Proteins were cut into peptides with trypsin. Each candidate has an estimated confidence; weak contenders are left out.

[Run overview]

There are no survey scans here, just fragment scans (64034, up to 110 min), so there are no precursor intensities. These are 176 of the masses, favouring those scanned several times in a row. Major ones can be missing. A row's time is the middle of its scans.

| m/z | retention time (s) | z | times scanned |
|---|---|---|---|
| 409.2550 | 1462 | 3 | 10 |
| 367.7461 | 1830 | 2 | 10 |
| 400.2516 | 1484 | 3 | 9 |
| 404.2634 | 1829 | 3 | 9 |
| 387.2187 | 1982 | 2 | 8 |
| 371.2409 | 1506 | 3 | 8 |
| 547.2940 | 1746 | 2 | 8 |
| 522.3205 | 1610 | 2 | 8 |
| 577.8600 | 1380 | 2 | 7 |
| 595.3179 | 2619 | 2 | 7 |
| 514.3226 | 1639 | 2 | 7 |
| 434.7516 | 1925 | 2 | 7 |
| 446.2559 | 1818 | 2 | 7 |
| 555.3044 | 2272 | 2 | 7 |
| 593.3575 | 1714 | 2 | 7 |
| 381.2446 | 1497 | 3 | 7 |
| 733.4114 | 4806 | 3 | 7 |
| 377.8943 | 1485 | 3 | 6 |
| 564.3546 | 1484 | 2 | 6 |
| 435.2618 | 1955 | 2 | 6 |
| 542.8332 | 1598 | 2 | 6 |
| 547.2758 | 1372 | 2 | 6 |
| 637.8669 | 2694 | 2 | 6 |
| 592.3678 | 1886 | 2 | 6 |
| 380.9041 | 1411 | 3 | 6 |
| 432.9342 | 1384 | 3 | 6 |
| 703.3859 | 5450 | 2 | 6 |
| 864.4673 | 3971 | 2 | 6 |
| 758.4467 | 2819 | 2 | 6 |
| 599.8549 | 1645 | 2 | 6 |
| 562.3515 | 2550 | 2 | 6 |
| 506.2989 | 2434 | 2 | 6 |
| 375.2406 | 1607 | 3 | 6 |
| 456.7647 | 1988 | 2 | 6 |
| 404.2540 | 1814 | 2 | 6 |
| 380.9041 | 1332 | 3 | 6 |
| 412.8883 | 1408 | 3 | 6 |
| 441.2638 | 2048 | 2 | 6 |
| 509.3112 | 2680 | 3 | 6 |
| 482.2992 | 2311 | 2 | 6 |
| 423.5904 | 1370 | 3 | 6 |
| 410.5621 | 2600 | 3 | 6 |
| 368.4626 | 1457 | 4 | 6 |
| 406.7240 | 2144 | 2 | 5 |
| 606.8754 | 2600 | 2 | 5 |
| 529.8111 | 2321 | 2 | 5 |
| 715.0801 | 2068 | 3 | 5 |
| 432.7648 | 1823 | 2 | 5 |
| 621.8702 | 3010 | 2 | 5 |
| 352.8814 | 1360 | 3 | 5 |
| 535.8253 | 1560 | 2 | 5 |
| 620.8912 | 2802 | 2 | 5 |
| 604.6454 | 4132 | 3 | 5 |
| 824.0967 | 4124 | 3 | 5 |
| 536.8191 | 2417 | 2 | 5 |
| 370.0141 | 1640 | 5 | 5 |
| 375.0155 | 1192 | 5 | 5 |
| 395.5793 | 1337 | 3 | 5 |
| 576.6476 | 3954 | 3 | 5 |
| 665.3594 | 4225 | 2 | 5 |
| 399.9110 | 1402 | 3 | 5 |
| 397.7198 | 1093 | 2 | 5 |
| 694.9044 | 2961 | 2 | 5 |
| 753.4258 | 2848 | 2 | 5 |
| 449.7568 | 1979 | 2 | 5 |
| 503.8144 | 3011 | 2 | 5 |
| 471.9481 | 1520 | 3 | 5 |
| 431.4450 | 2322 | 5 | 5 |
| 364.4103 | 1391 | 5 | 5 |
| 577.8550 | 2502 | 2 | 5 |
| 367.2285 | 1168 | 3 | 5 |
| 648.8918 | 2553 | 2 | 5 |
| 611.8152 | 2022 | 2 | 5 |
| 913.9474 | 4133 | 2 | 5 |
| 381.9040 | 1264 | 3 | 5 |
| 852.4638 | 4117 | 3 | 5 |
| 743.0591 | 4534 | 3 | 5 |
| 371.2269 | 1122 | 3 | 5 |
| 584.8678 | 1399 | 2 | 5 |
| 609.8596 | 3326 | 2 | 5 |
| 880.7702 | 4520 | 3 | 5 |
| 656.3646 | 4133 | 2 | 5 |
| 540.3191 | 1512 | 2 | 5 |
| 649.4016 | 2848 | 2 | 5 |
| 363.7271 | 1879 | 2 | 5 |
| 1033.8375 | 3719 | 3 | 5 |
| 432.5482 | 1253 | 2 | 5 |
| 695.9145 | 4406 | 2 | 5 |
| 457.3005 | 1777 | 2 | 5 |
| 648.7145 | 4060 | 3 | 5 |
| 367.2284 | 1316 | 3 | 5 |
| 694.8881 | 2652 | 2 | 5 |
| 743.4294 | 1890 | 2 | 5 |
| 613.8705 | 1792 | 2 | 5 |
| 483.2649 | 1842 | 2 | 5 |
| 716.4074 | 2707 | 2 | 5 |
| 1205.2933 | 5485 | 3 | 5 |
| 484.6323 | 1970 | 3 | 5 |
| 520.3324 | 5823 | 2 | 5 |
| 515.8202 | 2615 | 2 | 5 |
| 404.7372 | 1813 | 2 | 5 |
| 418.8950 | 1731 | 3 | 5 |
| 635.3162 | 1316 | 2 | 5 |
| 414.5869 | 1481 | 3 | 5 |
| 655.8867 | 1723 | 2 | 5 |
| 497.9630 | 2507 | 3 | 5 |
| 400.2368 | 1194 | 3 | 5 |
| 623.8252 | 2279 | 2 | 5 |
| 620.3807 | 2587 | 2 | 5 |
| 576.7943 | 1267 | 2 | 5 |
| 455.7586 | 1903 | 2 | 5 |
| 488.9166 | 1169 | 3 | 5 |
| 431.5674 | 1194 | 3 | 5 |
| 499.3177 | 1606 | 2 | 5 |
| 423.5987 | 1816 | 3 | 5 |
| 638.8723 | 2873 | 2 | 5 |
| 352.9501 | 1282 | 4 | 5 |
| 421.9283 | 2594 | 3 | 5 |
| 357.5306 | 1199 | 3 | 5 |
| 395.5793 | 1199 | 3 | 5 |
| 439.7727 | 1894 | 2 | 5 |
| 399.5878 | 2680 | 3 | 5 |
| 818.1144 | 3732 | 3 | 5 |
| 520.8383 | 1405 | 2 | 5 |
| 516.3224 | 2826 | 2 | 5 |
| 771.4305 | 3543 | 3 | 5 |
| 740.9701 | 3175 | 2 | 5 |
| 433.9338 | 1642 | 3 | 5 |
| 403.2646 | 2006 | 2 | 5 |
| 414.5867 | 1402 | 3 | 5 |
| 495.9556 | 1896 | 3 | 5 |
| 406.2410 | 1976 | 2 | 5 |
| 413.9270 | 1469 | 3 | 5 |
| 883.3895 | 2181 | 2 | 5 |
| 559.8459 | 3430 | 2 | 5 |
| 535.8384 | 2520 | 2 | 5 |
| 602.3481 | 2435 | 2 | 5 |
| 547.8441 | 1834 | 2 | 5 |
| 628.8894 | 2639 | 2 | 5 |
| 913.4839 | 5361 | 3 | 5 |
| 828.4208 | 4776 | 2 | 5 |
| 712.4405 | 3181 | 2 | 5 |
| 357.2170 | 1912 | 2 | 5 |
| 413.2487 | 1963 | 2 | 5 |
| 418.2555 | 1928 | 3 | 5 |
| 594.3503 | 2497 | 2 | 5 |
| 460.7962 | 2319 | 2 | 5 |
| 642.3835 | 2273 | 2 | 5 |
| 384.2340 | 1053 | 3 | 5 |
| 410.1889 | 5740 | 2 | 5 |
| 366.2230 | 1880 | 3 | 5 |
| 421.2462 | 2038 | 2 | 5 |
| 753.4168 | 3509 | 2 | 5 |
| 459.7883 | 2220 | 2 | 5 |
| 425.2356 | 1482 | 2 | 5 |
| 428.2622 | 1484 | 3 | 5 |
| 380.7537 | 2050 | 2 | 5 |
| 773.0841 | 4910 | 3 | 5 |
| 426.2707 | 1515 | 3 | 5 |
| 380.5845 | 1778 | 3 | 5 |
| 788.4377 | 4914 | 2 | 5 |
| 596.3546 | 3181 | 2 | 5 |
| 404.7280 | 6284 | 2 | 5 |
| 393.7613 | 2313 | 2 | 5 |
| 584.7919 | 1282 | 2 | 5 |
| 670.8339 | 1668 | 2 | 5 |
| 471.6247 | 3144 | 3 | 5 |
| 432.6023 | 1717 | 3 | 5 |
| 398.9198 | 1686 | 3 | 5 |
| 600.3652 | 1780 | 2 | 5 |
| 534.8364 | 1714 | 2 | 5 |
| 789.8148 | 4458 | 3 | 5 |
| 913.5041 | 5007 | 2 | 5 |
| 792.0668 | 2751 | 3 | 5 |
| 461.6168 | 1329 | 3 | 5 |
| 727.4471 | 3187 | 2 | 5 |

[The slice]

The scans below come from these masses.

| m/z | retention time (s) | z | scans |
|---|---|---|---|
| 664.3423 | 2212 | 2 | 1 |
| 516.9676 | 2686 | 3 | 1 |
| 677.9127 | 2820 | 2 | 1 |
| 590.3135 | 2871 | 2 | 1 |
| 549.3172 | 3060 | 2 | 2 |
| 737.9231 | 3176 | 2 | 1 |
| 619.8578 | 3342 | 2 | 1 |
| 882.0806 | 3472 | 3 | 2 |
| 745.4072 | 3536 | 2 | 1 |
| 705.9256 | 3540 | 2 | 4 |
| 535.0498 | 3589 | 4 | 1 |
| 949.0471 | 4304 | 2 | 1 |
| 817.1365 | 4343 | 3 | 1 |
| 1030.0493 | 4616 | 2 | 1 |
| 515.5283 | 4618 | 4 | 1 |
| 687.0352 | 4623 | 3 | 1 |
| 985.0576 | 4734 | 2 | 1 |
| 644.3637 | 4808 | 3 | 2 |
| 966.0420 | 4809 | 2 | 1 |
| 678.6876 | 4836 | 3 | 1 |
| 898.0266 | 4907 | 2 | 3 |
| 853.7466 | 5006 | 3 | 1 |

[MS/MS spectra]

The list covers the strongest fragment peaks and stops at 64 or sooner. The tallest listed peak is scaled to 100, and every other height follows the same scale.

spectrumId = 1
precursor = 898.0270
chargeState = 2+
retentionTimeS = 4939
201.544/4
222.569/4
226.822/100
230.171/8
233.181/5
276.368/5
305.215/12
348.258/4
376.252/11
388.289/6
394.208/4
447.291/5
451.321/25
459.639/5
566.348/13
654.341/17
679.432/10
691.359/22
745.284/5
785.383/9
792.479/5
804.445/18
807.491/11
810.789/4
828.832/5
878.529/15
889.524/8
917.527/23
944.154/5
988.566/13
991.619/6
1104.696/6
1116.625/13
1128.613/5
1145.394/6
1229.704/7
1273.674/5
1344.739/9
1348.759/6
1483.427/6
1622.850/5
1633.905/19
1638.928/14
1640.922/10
Ions assigned: y1 (451.321); y2 (566.348); y3 (679.432); y4 (807.491); y5 (878.529); y6 (991.619); y7 (1104.696); y9 (1348.759); b1 (376.252); b2 (447.291); b4 (691.359); b5 (804.445); b6 (917.527); b7 (988.566); b8 (1116.625); b9 (1229.704); b10 (1344.739); a1 (348.258); whole tag (305.215)
Candidates:
- [TMTpro]-AAEDLLAQIDK[TMTpro] [0.99]

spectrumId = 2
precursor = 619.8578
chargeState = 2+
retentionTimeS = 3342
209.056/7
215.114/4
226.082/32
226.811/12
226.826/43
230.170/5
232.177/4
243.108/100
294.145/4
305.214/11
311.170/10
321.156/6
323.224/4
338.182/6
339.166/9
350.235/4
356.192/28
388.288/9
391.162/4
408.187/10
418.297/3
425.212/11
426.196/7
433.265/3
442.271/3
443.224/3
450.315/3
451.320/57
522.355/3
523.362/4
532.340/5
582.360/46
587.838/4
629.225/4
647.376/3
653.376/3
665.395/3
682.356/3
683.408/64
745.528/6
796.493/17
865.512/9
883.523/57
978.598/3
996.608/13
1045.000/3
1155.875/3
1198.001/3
Ions assigned: y1 (451.320); y2 (582.360); y3 (683.408); y4 (796.493); y5 (883.523); y6 (996.608); b2 (243.108); b3 (356.192); b4 (443.224); y3-H2O (665.395); y5-H2O (865.512); y5-H2O^2 (433.265); y6-H2O (978.598); b2-NH3 (226.082); b3-H2O (338.182); b3-NH3 (339.166); b4-H2O (425.212); b4-NH3 (426.196); a2 (215.114); whole tag (305.214)
Candidates:
- NQISLTMK[TMTpro] [0.99]

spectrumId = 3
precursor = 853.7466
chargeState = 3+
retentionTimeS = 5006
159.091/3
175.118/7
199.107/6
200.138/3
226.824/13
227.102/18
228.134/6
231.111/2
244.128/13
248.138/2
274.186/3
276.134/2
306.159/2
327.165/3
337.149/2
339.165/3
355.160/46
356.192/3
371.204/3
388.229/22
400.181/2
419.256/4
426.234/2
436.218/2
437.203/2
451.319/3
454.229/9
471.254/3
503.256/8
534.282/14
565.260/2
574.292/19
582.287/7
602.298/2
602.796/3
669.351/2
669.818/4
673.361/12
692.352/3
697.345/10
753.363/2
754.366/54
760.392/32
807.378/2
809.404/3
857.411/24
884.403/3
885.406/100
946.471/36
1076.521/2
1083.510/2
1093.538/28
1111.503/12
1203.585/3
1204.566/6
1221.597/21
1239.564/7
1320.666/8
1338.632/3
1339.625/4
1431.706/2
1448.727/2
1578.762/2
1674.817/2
Ions assigned: y1 (175.118); y2 (274.186); y3 (388.229); y4 (503.256); y5 (574.292); y6 (673.361); y7 (760.392); y8 (946.471); y9 (1093.538); y10 (1221.597); y11 (1320.666); y12 (1448.727); y14 (1674.817); b1 (419.256); b2 (534.282); b3 (697.345); b4 (754.366); b5 (885.406); b7 (1111.503); b8 (1239.564); b9 (1338.632); y3-NH3 (371.204); y9-NH3 (1076.521); y10-H2O (1203.585); y10-NH3 (1204.566); y10-H2O^2 (602.298); y12-NH3 (1431.706); a3 (669.351); a5 (857.411); a7 (1083.510); PE-CO internal (199.107); QV-CO internal (200.138); PE internal (227.102); QV internal (228.134); QF-CO internal (248.138); QF internal (276.134); PEQ-H2O internal (337.149); PEQ internal (355.160); QVQ internal (356.192); VADN internal (400.181); PEQV internal (454.229); PEQVQ internal (582.287); imm(W) (159.091); y10-H2O^2 M+1 (602.796); b9 M+1 (1339.625)
Candidates:
- [TMTpro]-NDYGMPEQVQFWSVADNVR [0.99]

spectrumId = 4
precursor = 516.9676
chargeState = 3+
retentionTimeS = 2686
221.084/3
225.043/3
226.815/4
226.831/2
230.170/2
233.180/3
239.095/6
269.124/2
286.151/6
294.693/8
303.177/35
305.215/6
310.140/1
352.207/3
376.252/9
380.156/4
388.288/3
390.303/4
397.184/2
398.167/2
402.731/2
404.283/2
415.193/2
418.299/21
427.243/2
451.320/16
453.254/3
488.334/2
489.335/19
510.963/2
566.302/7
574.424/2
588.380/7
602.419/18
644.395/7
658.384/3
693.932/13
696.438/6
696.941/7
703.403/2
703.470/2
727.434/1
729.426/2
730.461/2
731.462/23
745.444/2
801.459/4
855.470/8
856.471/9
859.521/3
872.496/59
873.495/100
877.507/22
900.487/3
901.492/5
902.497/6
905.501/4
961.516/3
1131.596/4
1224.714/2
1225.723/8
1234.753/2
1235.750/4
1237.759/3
Ions assigned: y1 (451.320); y2 (588.380); y2^2 (294.693); y3 (703.403); y3^2 (352.207); y4^2 (402.731); y5 (905.501); y5^2 (453.254); y7 (1131.596); y7^2 (566.302); b1 (418.299); b3 (644.395); b4 (745.444); b6 (961.516); b4-H2O (727.434); a1 (390.303); parent-H2O^3 (510.963); whole tag (305.215)
Candidates:
- [TMTpro]-LPETTDHK[TMTpro] [0.99]

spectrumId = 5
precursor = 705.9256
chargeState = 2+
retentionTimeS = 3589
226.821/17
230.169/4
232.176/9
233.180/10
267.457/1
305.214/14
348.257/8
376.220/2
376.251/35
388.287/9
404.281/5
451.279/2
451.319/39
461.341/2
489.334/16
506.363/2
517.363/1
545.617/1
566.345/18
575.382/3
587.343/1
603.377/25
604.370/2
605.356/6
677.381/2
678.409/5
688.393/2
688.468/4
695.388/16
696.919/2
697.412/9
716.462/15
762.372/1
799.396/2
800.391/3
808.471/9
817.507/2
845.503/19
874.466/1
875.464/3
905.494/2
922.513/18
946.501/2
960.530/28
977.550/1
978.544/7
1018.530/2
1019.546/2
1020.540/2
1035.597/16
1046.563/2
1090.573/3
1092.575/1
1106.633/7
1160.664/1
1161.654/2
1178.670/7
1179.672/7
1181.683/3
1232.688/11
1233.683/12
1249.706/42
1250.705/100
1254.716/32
Ions assigned: y1 (451.319); y2 (566.345); y3 (695.388); y4 (808.471); y5 (922.513); y6 (1035.597); b1 (376.251); b2 (489.334); b3 (603.377); b4 (716.462); b5 (845.503); b6 (960.530); y3-H2O (677.381); y5-NH3 (905.494); a1 (348.257); a2 (461.341); a3 (575.382); a4 (688.468); a5 (817.507); parent-H2O^2 (696.919); parent-NH3^2 (697.412); whole tag (305.214)
Candidates:
- [TMTpro]-ALNLQ[Deamidated]DK[TMTpro] [0.99]

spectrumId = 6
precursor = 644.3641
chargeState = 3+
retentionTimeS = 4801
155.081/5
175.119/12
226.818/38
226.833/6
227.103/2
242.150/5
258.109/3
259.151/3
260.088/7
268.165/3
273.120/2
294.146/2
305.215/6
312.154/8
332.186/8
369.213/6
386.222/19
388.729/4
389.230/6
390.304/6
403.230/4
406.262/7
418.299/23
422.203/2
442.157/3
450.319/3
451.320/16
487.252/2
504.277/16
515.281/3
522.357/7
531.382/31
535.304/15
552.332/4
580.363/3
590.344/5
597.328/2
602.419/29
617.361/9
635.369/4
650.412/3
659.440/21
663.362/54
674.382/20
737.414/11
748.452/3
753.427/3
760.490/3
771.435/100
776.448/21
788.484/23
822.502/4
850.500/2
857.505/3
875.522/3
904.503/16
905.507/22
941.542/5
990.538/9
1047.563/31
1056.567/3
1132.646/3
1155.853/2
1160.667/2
Ions assigned: y1 (175.119); y3 (403.230); y4 (504.277); y5 (617.361); y6 (674.382); y7 (771.435); y7^2 (386.222); y9 (941.542); y10 (1056.567); b1 (418.299); b2 (531.382); b3 (602.419); b4 (659.440); b5 (788.484); b6 (875.522); b7 (990.538); b8 (1047.563); y2-NH3 (273.120); y4-NH3 (487.252); y7-H2O (753.427); b6-H2O (857.505); a1 (390.304); a5 (760.490); PG internal (155.081); IAG internal (242.150); AGE internal (258.109); SDG internal (260.088); GLP internal (268.165); PGIT internal (369.213); PGITID internal (597.328); whole tag (305.215)
Candidates:
- [TMTpro]-LIAGESDGLPGITIDR [0.99]

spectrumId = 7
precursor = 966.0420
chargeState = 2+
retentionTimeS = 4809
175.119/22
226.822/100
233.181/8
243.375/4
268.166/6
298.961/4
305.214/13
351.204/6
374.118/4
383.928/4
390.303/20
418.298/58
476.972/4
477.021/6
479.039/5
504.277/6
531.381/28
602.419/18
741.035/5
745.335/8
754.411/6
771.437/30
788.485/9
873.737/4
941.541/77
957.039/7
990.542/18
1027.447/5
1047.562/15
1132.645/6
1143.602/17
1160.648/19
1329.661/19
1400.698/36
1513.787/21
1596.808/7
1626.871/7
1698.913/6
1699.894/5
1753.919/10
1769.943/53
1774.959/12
Same neutral mass as scan 6, at another charge and at about the same time. Shared peaks include that scan's b3, b5, b7, b8, y1, y4, y7 and y9.
Ions assigned: y1 (175.119); y4 (504.277); y7 (771.437); y9 (941.541); y11 (1143.602); y13 (1329.661); y14 (1400.698); y15 (1513.787); b1 (418.298); b2 (531.381); b3 (602.419); b5 (788.485); b7 (990.542); b8 (1047.562); b9 (1160.648); y7-NH3 (754.411); a1 (390.303); a9 (1132.645); parent-H2O^2 (957.039); GLP internal (268.166); whole tag (305.214)
Candidates:
- [TMTpro]-LIAGESDGLPGITIDR [0.99]

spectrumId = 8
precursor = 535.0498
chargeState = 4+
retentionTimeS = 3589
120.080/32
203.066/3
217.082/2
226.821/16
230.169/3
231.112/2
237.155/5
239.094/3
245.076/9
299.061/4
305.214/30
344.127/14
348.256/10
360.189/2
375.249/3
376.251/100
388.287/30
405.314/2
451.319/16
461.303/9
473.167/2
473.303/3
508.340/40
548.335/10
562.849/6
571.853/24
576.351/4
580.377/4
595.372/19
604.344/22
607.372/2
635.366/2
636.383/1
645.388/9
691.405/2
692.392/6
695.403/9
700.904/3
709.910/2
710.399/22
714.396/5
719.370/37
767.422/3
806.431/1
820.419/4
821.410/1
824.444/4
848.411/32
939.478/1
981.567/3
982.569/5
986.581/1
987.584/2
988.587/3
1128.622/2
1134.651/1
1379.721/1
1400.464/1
Ions assigned: y1 (451.319); y2 (508.340); y3 (595.372); y4 (710.399); y5^2 (571.853); y6^2 (645.388); y7^2 (709.910); y8^2 (767.422); b1 (376.251); b2 (473.303); b3 (604.344); b4 (719.370); b5 (848.411); b7^2 (714.396); y4-H2O (692.392); y5-H2O^2 (562.849); y6-H2O^2 (636.383); y7-H2O^2 (700.904); a1 (348.256); a3 (576.351); a5 (820.419); DS internal (203.066); DE-CO internal (217.082); DE internal (245.076); PMD internal (344.127); PMDE internal (473.167); K[TMTpro]D internal (548.335); FK[TMTpro] internal (580.377); K[TMTpro]DS internal (635.366); FK[TMTpro]D internal (695.403); DEFK[TMTpro] internal (824.444); imm(F) (120.080); whole tag (305.214)
Candidates:
- [TMTpro]-APMDEFK[TMTpro]DSGK[TMTpro] [0.99]

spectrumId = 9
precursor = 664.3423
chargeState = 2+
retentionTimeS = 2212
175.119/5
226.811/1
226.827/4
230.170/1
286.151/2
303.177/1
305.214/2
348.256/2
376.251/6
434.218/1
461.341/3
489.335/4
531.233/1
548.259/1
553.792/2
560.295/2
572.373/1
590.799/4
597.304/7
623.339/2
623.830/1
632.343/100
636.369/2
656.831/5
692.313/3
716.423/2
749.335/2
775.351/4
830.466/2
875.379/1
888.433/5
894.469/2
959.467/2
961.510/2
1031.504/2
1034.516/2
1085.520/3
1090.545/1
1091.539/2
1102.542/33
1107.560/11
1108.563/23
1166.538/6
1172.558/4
Ions assigned: y1 (175.119); y2 (303.177); y3 (434.218); y4 (548.259); y6 (692.313); b1 (376.251); b2 (489.335); b3 (636.369); b6 (894.469); y2-NH3 (286.151); y4-NH3 (531.233); y7-CH4SO (775.351); y8-CH4SO (888.433); b3-CH4SO (572.373); b5-CH4SO (716.423); b6-CH4SO (830.466); b7-CH4SO (961.510); a1 (348.256); a2 (461.341); parent-CH4SO^2 (632.343); whole tag (305.214)
Candidates:
- [TMTpro]-ALM[Oxidation]GSNMQR [0.90]

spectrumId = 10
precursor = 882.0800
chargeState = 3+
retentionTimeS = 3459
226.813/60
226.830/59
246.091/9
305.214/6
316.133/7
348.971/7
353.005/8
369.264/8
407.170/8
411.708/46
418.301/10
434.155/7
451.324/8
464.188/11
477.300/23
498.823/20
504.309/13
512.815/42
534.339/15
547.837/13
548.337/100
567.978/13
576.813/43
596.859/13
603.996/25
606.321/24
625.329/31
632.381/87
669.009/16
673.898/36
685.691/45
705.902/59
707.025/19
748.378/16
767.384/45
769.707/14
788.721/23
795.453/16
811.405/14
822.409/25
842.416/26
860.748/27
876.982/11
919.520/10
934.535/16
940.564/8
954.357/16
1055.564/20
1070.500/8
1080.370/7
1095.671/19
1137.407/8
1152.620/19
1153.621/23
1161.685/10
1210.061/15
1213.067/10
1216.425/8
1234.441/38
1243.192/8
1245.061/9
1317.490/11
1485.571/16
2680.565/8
Ions assigned: y11 (1080.370); y12 (1137.407); y13 (1234.441); y20^2 (954.357); b1^2 (369.264); b3^2 (477.300); b4^2 (512.815); b5 (1095.671); b5^2 (548.337); b6^2 (596.859); b7^2 (632.381); b8^2 (705.902); y13-H2O (1216.425); y14-CH4SO (1317.490); y16-CH4SO (1485.571); b4-NH3^2 (504.309); parent-CH4SO^3 (860.748); GMG internal (246.091); PAM[Oxidation] internal (316.133); PGHD internal (407.170); PGHDG internal (464.188); whole tag (305.214)
Candidates:
- [TMTpro]-K[TMTpro]ESAAPAM[Oxidation]PGHDGMGGMGGMM [0.90]

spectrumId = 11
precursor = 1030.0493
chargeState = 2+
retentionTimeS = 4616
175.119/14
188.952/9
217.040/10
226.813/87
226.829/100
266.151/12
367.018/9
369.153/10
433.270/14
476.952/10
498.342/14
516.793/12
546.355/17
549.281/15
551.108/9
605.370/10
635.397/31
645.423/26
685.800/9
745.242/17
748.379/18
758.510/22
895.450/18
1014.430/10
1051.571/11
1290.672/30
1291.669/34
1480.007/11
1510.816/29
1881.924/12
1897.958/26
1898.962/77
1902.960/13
Ions assigned: y1 (175.119); y4 (498.342); y5 (635.397); y8 (1051.571); y12 (1510.816); b2 (549.281); b4 (748.379); b5 (895.450)
Candidates:
- [TMTpro]-EDAQFITWEHPLIR [0.99]

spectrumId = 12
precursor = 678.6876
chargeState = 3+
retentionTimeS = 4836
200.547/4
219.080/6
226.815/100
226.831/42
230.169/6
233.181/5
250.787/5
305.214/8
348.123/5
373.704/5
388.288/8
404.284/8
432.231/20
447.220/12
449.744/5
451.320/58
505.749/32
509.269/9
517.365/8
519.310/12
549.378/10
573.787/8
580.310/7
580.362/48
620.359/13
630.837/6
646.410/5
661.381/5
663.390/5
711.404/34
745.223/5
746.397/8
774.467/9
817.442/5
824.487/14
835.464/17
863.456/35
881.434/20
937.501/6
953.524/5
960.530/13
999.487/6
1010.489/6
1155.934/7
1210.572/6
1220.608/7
Ions assigned: y1 (451.320); y2 (580.362); y3 (711.404); y4 (824.487); y5 (953.524); b2 (519.310); b3 (620.359); b5 (863.456); b6 (1010.489); b8 (1210.572); a5 (835.464); M[Oxidation]AE internal (348.123); whole tag (305.214)
Candidates:
- [TMTpro]-DVTGWM[Oxidation]AELMEK[TMTpro] [0.99]

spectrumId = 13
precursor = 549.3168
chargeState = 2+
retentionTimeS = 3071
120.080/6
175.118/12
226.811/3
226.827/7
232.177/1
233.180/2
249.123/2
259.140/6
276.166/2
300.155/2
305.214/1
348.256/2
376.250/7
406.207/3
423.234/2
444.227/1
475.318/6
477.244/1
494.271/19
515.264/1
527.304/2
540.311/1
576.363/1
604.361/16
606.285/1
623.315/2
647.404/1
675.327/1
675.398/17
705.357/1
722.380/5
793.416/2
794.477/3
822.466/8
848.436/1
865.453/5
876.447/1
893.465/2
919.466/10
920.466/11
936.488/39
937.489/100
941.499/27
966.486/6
Ions assigned: y1 (175.118); y2 (276.166); y3 (423.234); y4 (494.271); y5 (623.315); y6 (722.380); b1 (376.250); b2 (475.318); b3 (604.361); b4 (675.398); b5 (822.466); y2-NH3 (259.140); y3-NH3 (406.207); y4-NH3 (477.244); y5-NH3 (606.285); y6-NH3 (705.357); a1 (348.256); a3 (576.363); a4 (647.404); a5 (794.477); parent-H2O^2 (540.311); VEA internal (300.155); imm(F) (120.080); whole tag (305.214)
Candidates:
- [TMTpro]-AVEAFTR [0.99]

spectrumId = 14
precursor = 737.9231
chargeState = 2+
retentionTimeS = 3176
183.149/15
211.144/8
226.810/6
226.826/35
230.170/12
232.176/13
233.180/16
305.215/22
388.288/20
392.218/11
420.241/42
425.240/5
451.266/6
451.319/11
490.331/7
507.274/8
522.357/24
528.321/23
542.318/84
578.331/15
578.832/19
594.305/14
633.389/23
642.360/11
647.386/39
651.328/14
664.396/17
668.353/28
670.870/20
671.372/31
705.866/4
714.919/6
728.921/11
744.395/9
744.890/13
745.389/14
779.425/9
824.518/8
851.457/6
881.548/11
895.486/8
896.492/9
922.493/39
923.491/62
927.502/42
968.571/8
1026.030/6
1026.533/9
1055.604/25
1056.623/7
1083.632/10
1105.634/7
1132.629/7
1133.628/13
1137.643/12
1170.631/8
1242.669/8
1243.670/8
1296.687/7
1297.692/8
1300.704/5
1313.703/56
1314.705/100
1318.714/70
Ions assigned: y3 (392.218); y4 (824.518); y5 (881.548); y6 (968.571); y7 (1055.604); b1 (420.241); b2 (507.274); b3 (594.305); b4 (651.328); b5 (1083.632); b5^2 (542.318); b7^2 (647.386); parent-H2O^2 (728.921); SSGK[TMTpro] internal (664.396); whole tag (305.215)
Candidates:
- [TMTpro]-DSSGK[TMTpro]PLY [0.99]

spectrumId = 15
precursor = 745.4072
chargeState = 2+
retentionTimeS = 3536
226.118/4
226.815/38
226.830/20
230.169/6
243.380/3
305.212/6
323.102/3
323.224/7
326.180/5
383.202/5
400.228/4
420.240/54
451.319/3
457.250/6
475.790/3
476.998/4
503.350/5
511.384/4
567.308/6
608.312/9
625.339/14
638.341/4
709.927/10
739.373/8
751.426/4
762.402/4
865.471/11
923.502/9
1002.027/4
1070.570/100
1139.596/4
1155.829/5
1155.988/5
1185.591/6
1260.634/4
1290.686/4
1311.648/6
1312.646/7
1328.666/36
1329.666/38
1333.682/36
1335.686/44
Ions assigned: y4 (400.228); y5 (457.250); y7 (625.339); y10 (923.502); y11 (1070.570); b1 (420.240); b2 (567.308); b3 (638.341); b4 (751.426); b5 (865.471); y3-NH3 (326.180); y4-NH3 (383.202); y7-NH3 (608.312); PAG internal (226.118); whole tag (305.212)
Candidates:
- [TMTpro]-N[Deamidated]FALNPAGGPAR [0.99]

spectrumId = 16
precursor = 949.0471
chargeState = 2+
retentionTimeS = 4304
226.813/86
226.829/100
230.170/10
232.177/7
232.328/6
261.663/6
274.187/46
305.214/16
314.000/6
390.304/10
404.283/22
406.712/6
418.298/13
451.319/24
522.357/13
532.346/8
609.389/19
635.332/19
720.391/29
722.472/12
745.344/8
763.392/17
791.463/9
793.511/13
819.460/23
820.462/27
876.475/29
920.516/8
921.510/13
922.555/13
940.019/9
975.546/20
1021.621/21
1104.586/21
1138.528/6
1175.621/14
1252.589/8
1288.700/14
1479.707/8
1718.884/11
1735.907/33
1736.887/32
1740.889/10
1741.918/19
Ions assigned: y1 (451.319); y2 (522.357); y3 (609.389); y4 (722.472); y5 (793.511); y6 (922.555); y7 (1021.621); b3 (635.332); b4 (763.392); b5 (876.475); b6 (975.546); b7 (1104.586); b8 (1175.621); b9 (1288.700); whole tag (305.214)
Candidates:
- [TMTpro]-TNDQIVEALSAK[TMTpro] [0.99]

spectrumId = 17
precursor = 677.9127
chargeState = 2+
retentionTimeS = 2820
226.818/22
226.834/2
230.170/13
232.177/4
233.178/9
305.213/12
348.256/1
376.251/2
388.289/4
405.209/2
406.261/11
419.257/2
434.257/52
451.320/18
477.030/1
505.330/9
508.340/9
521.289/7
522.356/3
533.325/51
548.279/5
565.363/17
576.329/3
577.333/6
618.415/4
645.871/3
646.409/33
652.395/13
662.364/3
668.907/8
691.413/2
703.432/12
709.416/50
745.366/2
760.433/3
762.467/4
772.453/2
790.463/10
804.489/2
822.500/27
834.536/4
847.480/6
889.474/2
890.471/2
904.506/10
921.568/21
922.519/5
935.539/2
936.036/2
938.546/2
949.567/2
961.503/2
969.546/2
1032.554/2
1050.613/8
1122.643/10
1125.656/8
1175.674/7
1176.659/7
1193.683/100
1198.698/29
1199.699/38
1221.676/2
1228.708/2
Ions assigned: y1 (451.320); y2 (508.340); y3 (565.363); y4 (652.395); y5 (709.416); y6 (822.500); y7 (921.568); b1 (434.257); b2 (533.325); b3 (646.409); b4 (703.432); b5 (790.463); b6 (847.480); b7 (904.506); y6-H2O (804.489); b5-H2O (772.453); a1 (406.261); a2 (505.330); a3 (618.415); a5 (762.467); parent-H2O^2 (668.907); whole tag (305.213)
Candidates:
- [TMTpro]-EVIGSGGK[TMTpro] [0.99]

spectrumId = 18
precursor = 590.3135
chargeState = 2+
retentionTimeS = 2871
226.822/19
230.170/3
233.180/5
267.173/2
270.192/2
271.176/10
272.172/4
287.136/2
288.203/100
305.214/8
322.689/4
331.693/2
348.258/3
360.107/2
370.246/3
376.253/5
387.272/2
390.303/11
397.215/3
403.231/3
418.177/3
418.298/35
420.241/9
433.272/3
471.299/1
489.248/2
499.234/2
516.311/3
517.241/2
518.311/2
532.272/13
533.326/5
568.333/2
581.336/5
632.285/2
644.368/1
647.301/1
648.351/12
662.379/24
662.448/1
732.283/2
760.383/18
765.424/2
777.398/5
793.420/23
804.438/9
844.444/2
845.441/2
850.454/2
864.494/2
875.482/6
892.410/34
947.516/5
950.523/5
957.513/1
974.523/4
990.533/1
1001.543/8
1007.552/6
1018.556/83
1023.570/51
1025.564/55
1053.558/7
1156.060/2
Ions assigned: y2 (288.203); y3 (403.231); y4 (532.272); y5 (647.301); y6 (760.383); b1 (420.241); b2 (533.326); b3 (648.351); b4 (777.398); y2-H2O (270.192); y2-NH3 (271.176); DED internal (360.107); whole tag (305.214)
Candidates:
- [TMTpro]-DLDEDIR [0.98]
Likely co-fragmented peptide: [TMTpro]-AGTQMVIR, 2+, precursor 590.35. Ions: y3 (387.272); b2 (433.272); y4 (518.311); b4 (662.379); b5 (793.420); y7 (804.438)

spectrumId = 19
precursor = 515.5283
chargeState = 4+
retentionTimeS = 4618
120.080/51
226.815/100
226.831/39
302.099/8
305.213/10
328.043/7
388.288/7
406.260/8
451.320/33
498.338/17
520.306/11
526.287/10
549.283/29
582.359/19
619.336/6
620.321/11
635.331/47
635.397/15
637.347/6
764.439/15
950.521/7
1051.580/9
Same neutral mass as scan 11, in a different charge state and at about the same time. The peaks in common include scan 11's b2, y4 and y5.
Ions assigned: y4 (498.338); y5 (635.397); y6 (764.439); y7 (950.521); y8^2 (526.287); b2 (549.283); b3 (620.321); a1 (406.260); imm(F) (120.080); whole tag (305.213)
Candidates:
- [TMTpro]-EDAQFITWEHPLIR [0.99]

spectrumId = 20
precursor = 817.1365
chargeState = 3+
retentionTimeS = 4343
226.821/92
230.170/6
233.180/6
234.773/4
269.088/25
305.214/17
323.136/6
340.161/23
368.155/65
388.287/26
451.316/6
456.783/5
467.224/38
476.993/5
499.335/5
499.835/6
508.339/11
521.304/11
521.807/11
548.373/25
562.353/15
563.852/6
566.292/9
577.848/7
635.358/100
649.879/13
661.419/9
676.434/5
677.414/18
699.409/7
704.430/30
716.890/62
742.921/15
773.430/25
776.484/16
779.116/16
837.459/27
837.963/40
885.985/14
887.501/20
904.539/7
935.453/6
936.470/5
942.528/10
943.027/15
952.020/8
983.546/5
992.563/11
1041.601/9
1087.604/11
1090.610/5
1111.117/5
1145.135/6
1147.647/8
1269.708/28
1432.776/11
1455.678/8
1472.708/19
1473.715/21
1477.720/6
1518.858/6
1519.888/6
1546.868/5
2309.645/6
Ions assigned: y2 (548.373); y3 (677.414); y4 (776.484); y5 (904.539); b6^2 (456.783); b7 (1041.601); b7^2 (521.304); b8^2 (577.848); b9 (1269.708); b9^2 (635.358); b10 (1432.776); b10^2 (716.890); b11^2 (773.430); b12^2 (837.459); b4-NH3 (699.409); VEK[TMTpro] internal (661.419); whole tag (305.214); b7^2 M+1 (521.807); b12^2 M+1 (837.963)
Candidates:
- [TMTpro]-GRPTPVELDYIQVEK[TMTpro]P [0.99]

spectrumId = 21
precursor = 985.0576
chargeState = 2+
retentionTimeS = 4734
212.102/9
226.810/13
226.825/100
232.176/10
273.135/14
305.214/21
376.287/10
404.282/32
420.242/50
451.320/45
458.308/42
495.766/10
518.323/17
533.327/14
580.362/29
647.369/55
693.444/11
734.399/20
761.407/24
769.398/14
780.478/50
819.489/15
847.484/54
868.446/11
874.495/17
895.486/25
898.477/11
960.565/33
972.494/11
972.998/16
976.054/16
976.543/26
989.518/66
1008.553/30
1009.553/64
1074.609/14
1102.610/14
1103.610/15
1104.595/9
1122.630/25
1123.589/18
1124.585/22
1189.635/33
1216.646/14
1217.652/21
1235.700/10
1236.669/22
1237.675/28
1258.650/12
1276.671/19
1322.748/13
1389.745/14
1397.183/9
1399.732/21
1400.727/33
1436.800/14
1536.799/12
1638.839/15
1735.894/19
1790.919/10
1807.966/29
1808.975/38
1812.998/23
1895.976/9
Ions assigned: y1 (451.320); y2 (580.362); y3 (693.444); y4 (780.478); y6 (1009.553); y7 (1122.630); y9 (1322.748); y10 (1436.800); b1 (420.242); b2 (533.327); b3 (647.369); b4 (734.399); b5 (847.484); b6 (960.565); b7 (1074.609); b8 (1189.635); b9 (1276.671); b10 (1389.745); b9-H2O (1258.650); a5 (819.489); parent-H2O^2 (976.054); parent-NH3^2 (976.543); whole tag (305.214)
Candidates:
- [TMTpro]-DINSLINDSIEK[TMTpro] [0.99]
Likely co-fragmented peptide: [TMTpro]-VNENLDINPTHYLDINHADIVAR, 3+, precursor 984.18. Ions: y4 (458.308); b2 (518.323); b4 (761.407); b5 (874.495); b6 (989.518); y9 (1008.553); b7 (1102.610); y10 (1123.589); b8 (1216.646); y11 (1236.669); y12 (1399.732); y13 (1536.799)

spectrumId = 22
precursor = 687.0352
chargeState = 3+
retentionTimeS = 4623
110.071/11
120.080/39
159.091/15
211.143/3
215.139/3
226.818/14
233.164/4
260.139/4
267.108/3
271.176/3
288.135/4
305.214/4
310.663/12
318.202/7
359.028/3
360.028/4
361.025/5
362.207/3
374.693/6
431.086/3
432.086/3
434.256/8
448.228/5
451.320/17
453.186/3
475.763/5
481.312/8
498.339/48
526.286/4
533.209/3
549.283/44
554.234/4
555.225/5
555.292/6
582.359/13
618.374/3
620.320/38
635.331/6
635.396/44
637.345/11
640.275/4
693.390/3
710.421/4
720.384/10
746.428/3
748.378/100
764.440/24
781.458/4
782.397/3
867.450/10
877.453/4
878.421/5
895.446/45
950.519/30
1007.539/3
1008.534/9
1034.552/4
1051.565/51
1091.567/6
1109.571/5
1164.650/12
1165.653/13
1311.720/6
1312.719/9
The same neutral mass as scan 11, at another charge and at about the same time. Shared peaks include that scan's b2, b4, b5, y4, y5 and y8.
Ions assigned: y4 (498.339); y5 (635.396); y5^2 (318.202); y6 (764.440); y7 (950.519); y7^2 (475.763); y8 (1051.565); y8^2 (526.286); y9 (1164.650); y10 (1311.720); b1 (434.256); b2 (549.283); b3 (620.320); b4 (748.378); b5 (895.446); b6 (1008.534); b7 (1109.571); y2-NH3 (271.176); y4-NH3 (481.312); y5-NH3 (618.374); y6-H2O (746.428); b5-NH3 (878.421); b7-H2O (1091.567); a4 (720.384); a5 (867.450); PL internal (211.143); IT internal (215.139); TW-CO internal (260.139); EH internal (267.108); TW internal (288.135); FIT internal (362.207); WEH internal (453.186); TWEH internal (554.234); imm(H) (110.071); imm(F) (120.080); imm(W) (159.091); whole tag (305.214); y9 M+1 (1165.653); y10 M+1 (1312.719)
Candidates:
- [TMTpro]-EDAQFITWEHPLIR [0.99]

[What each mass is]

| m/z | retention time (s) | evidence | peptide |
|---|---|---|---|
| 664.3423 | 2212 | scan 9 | [TMTpro]-ALM[Oxidation]GSNMQR |
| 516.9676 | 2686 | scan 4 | [TMTpro]-LPETTDHK[TMTpro] |
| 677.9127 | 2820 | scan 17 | [TMTpro]-EVIGSGGK[TMTpro] |
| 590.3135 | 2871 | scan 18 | [TMTpro]-DLDEDIR |
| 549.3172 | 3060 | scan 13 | [TMTpro]-AVEAFTR |
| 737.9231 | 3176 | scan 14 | [TMTpro]-DSSGK[TMTpro]PLY |
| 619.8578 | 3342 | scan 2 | NQISLTMK[TMTpro] |
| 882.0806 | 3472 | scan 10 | [TMTpro]-K[TMTpro]ESAAPAM[Oxidation]PGHDGMGGMGGMM |
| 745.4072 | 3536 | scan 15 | [TMTpro]-N[Deamidated]FALNPAGGPAR |
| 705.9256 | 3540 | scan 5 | [TMTpro]-ALNLQ[Deamidated]DK[TMTpro] |
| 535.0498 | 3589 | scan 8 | [TMTpro]-APMDEFK[TMTpro]DSGK[TMTpro] |
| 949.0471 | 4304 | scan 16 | [TMTpro]-TNDQIVEALSAK[TMTpro] |
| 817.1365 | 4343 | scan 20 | [TMTpro]-GRPTPVELDYIQVEK[TMTpro]P |
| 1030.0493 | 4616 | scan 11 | [TMTpro]-EDAQFITWEHPLIR |
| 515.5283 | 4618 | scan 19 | [TMTpro]-EDAQFITWEHPLIR |
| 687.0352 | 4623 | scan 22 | [TMTpro]-EDAQFITWEHPLIR |
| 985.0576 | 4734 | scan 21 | [TMTpro]-DINSLINDSIEK[TMTpro] |
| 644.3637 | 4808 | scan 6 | [TMTpro]-LIAGESDGLPGITIDR |
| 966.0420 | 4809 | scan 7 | [TMTpro]-LIAGESDGLPGITIDR |
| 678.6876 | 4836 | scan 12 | [TMTpro]-DVTGWM[Oxidation]AELMEK[TMTpro] |
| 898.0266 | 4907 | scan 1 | [TMTpro]-AAEDLLAQIDK[TMTpro] |
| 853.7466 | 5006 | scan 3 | [TMTpro]-NDYGMPEQVQFWSVADNVR |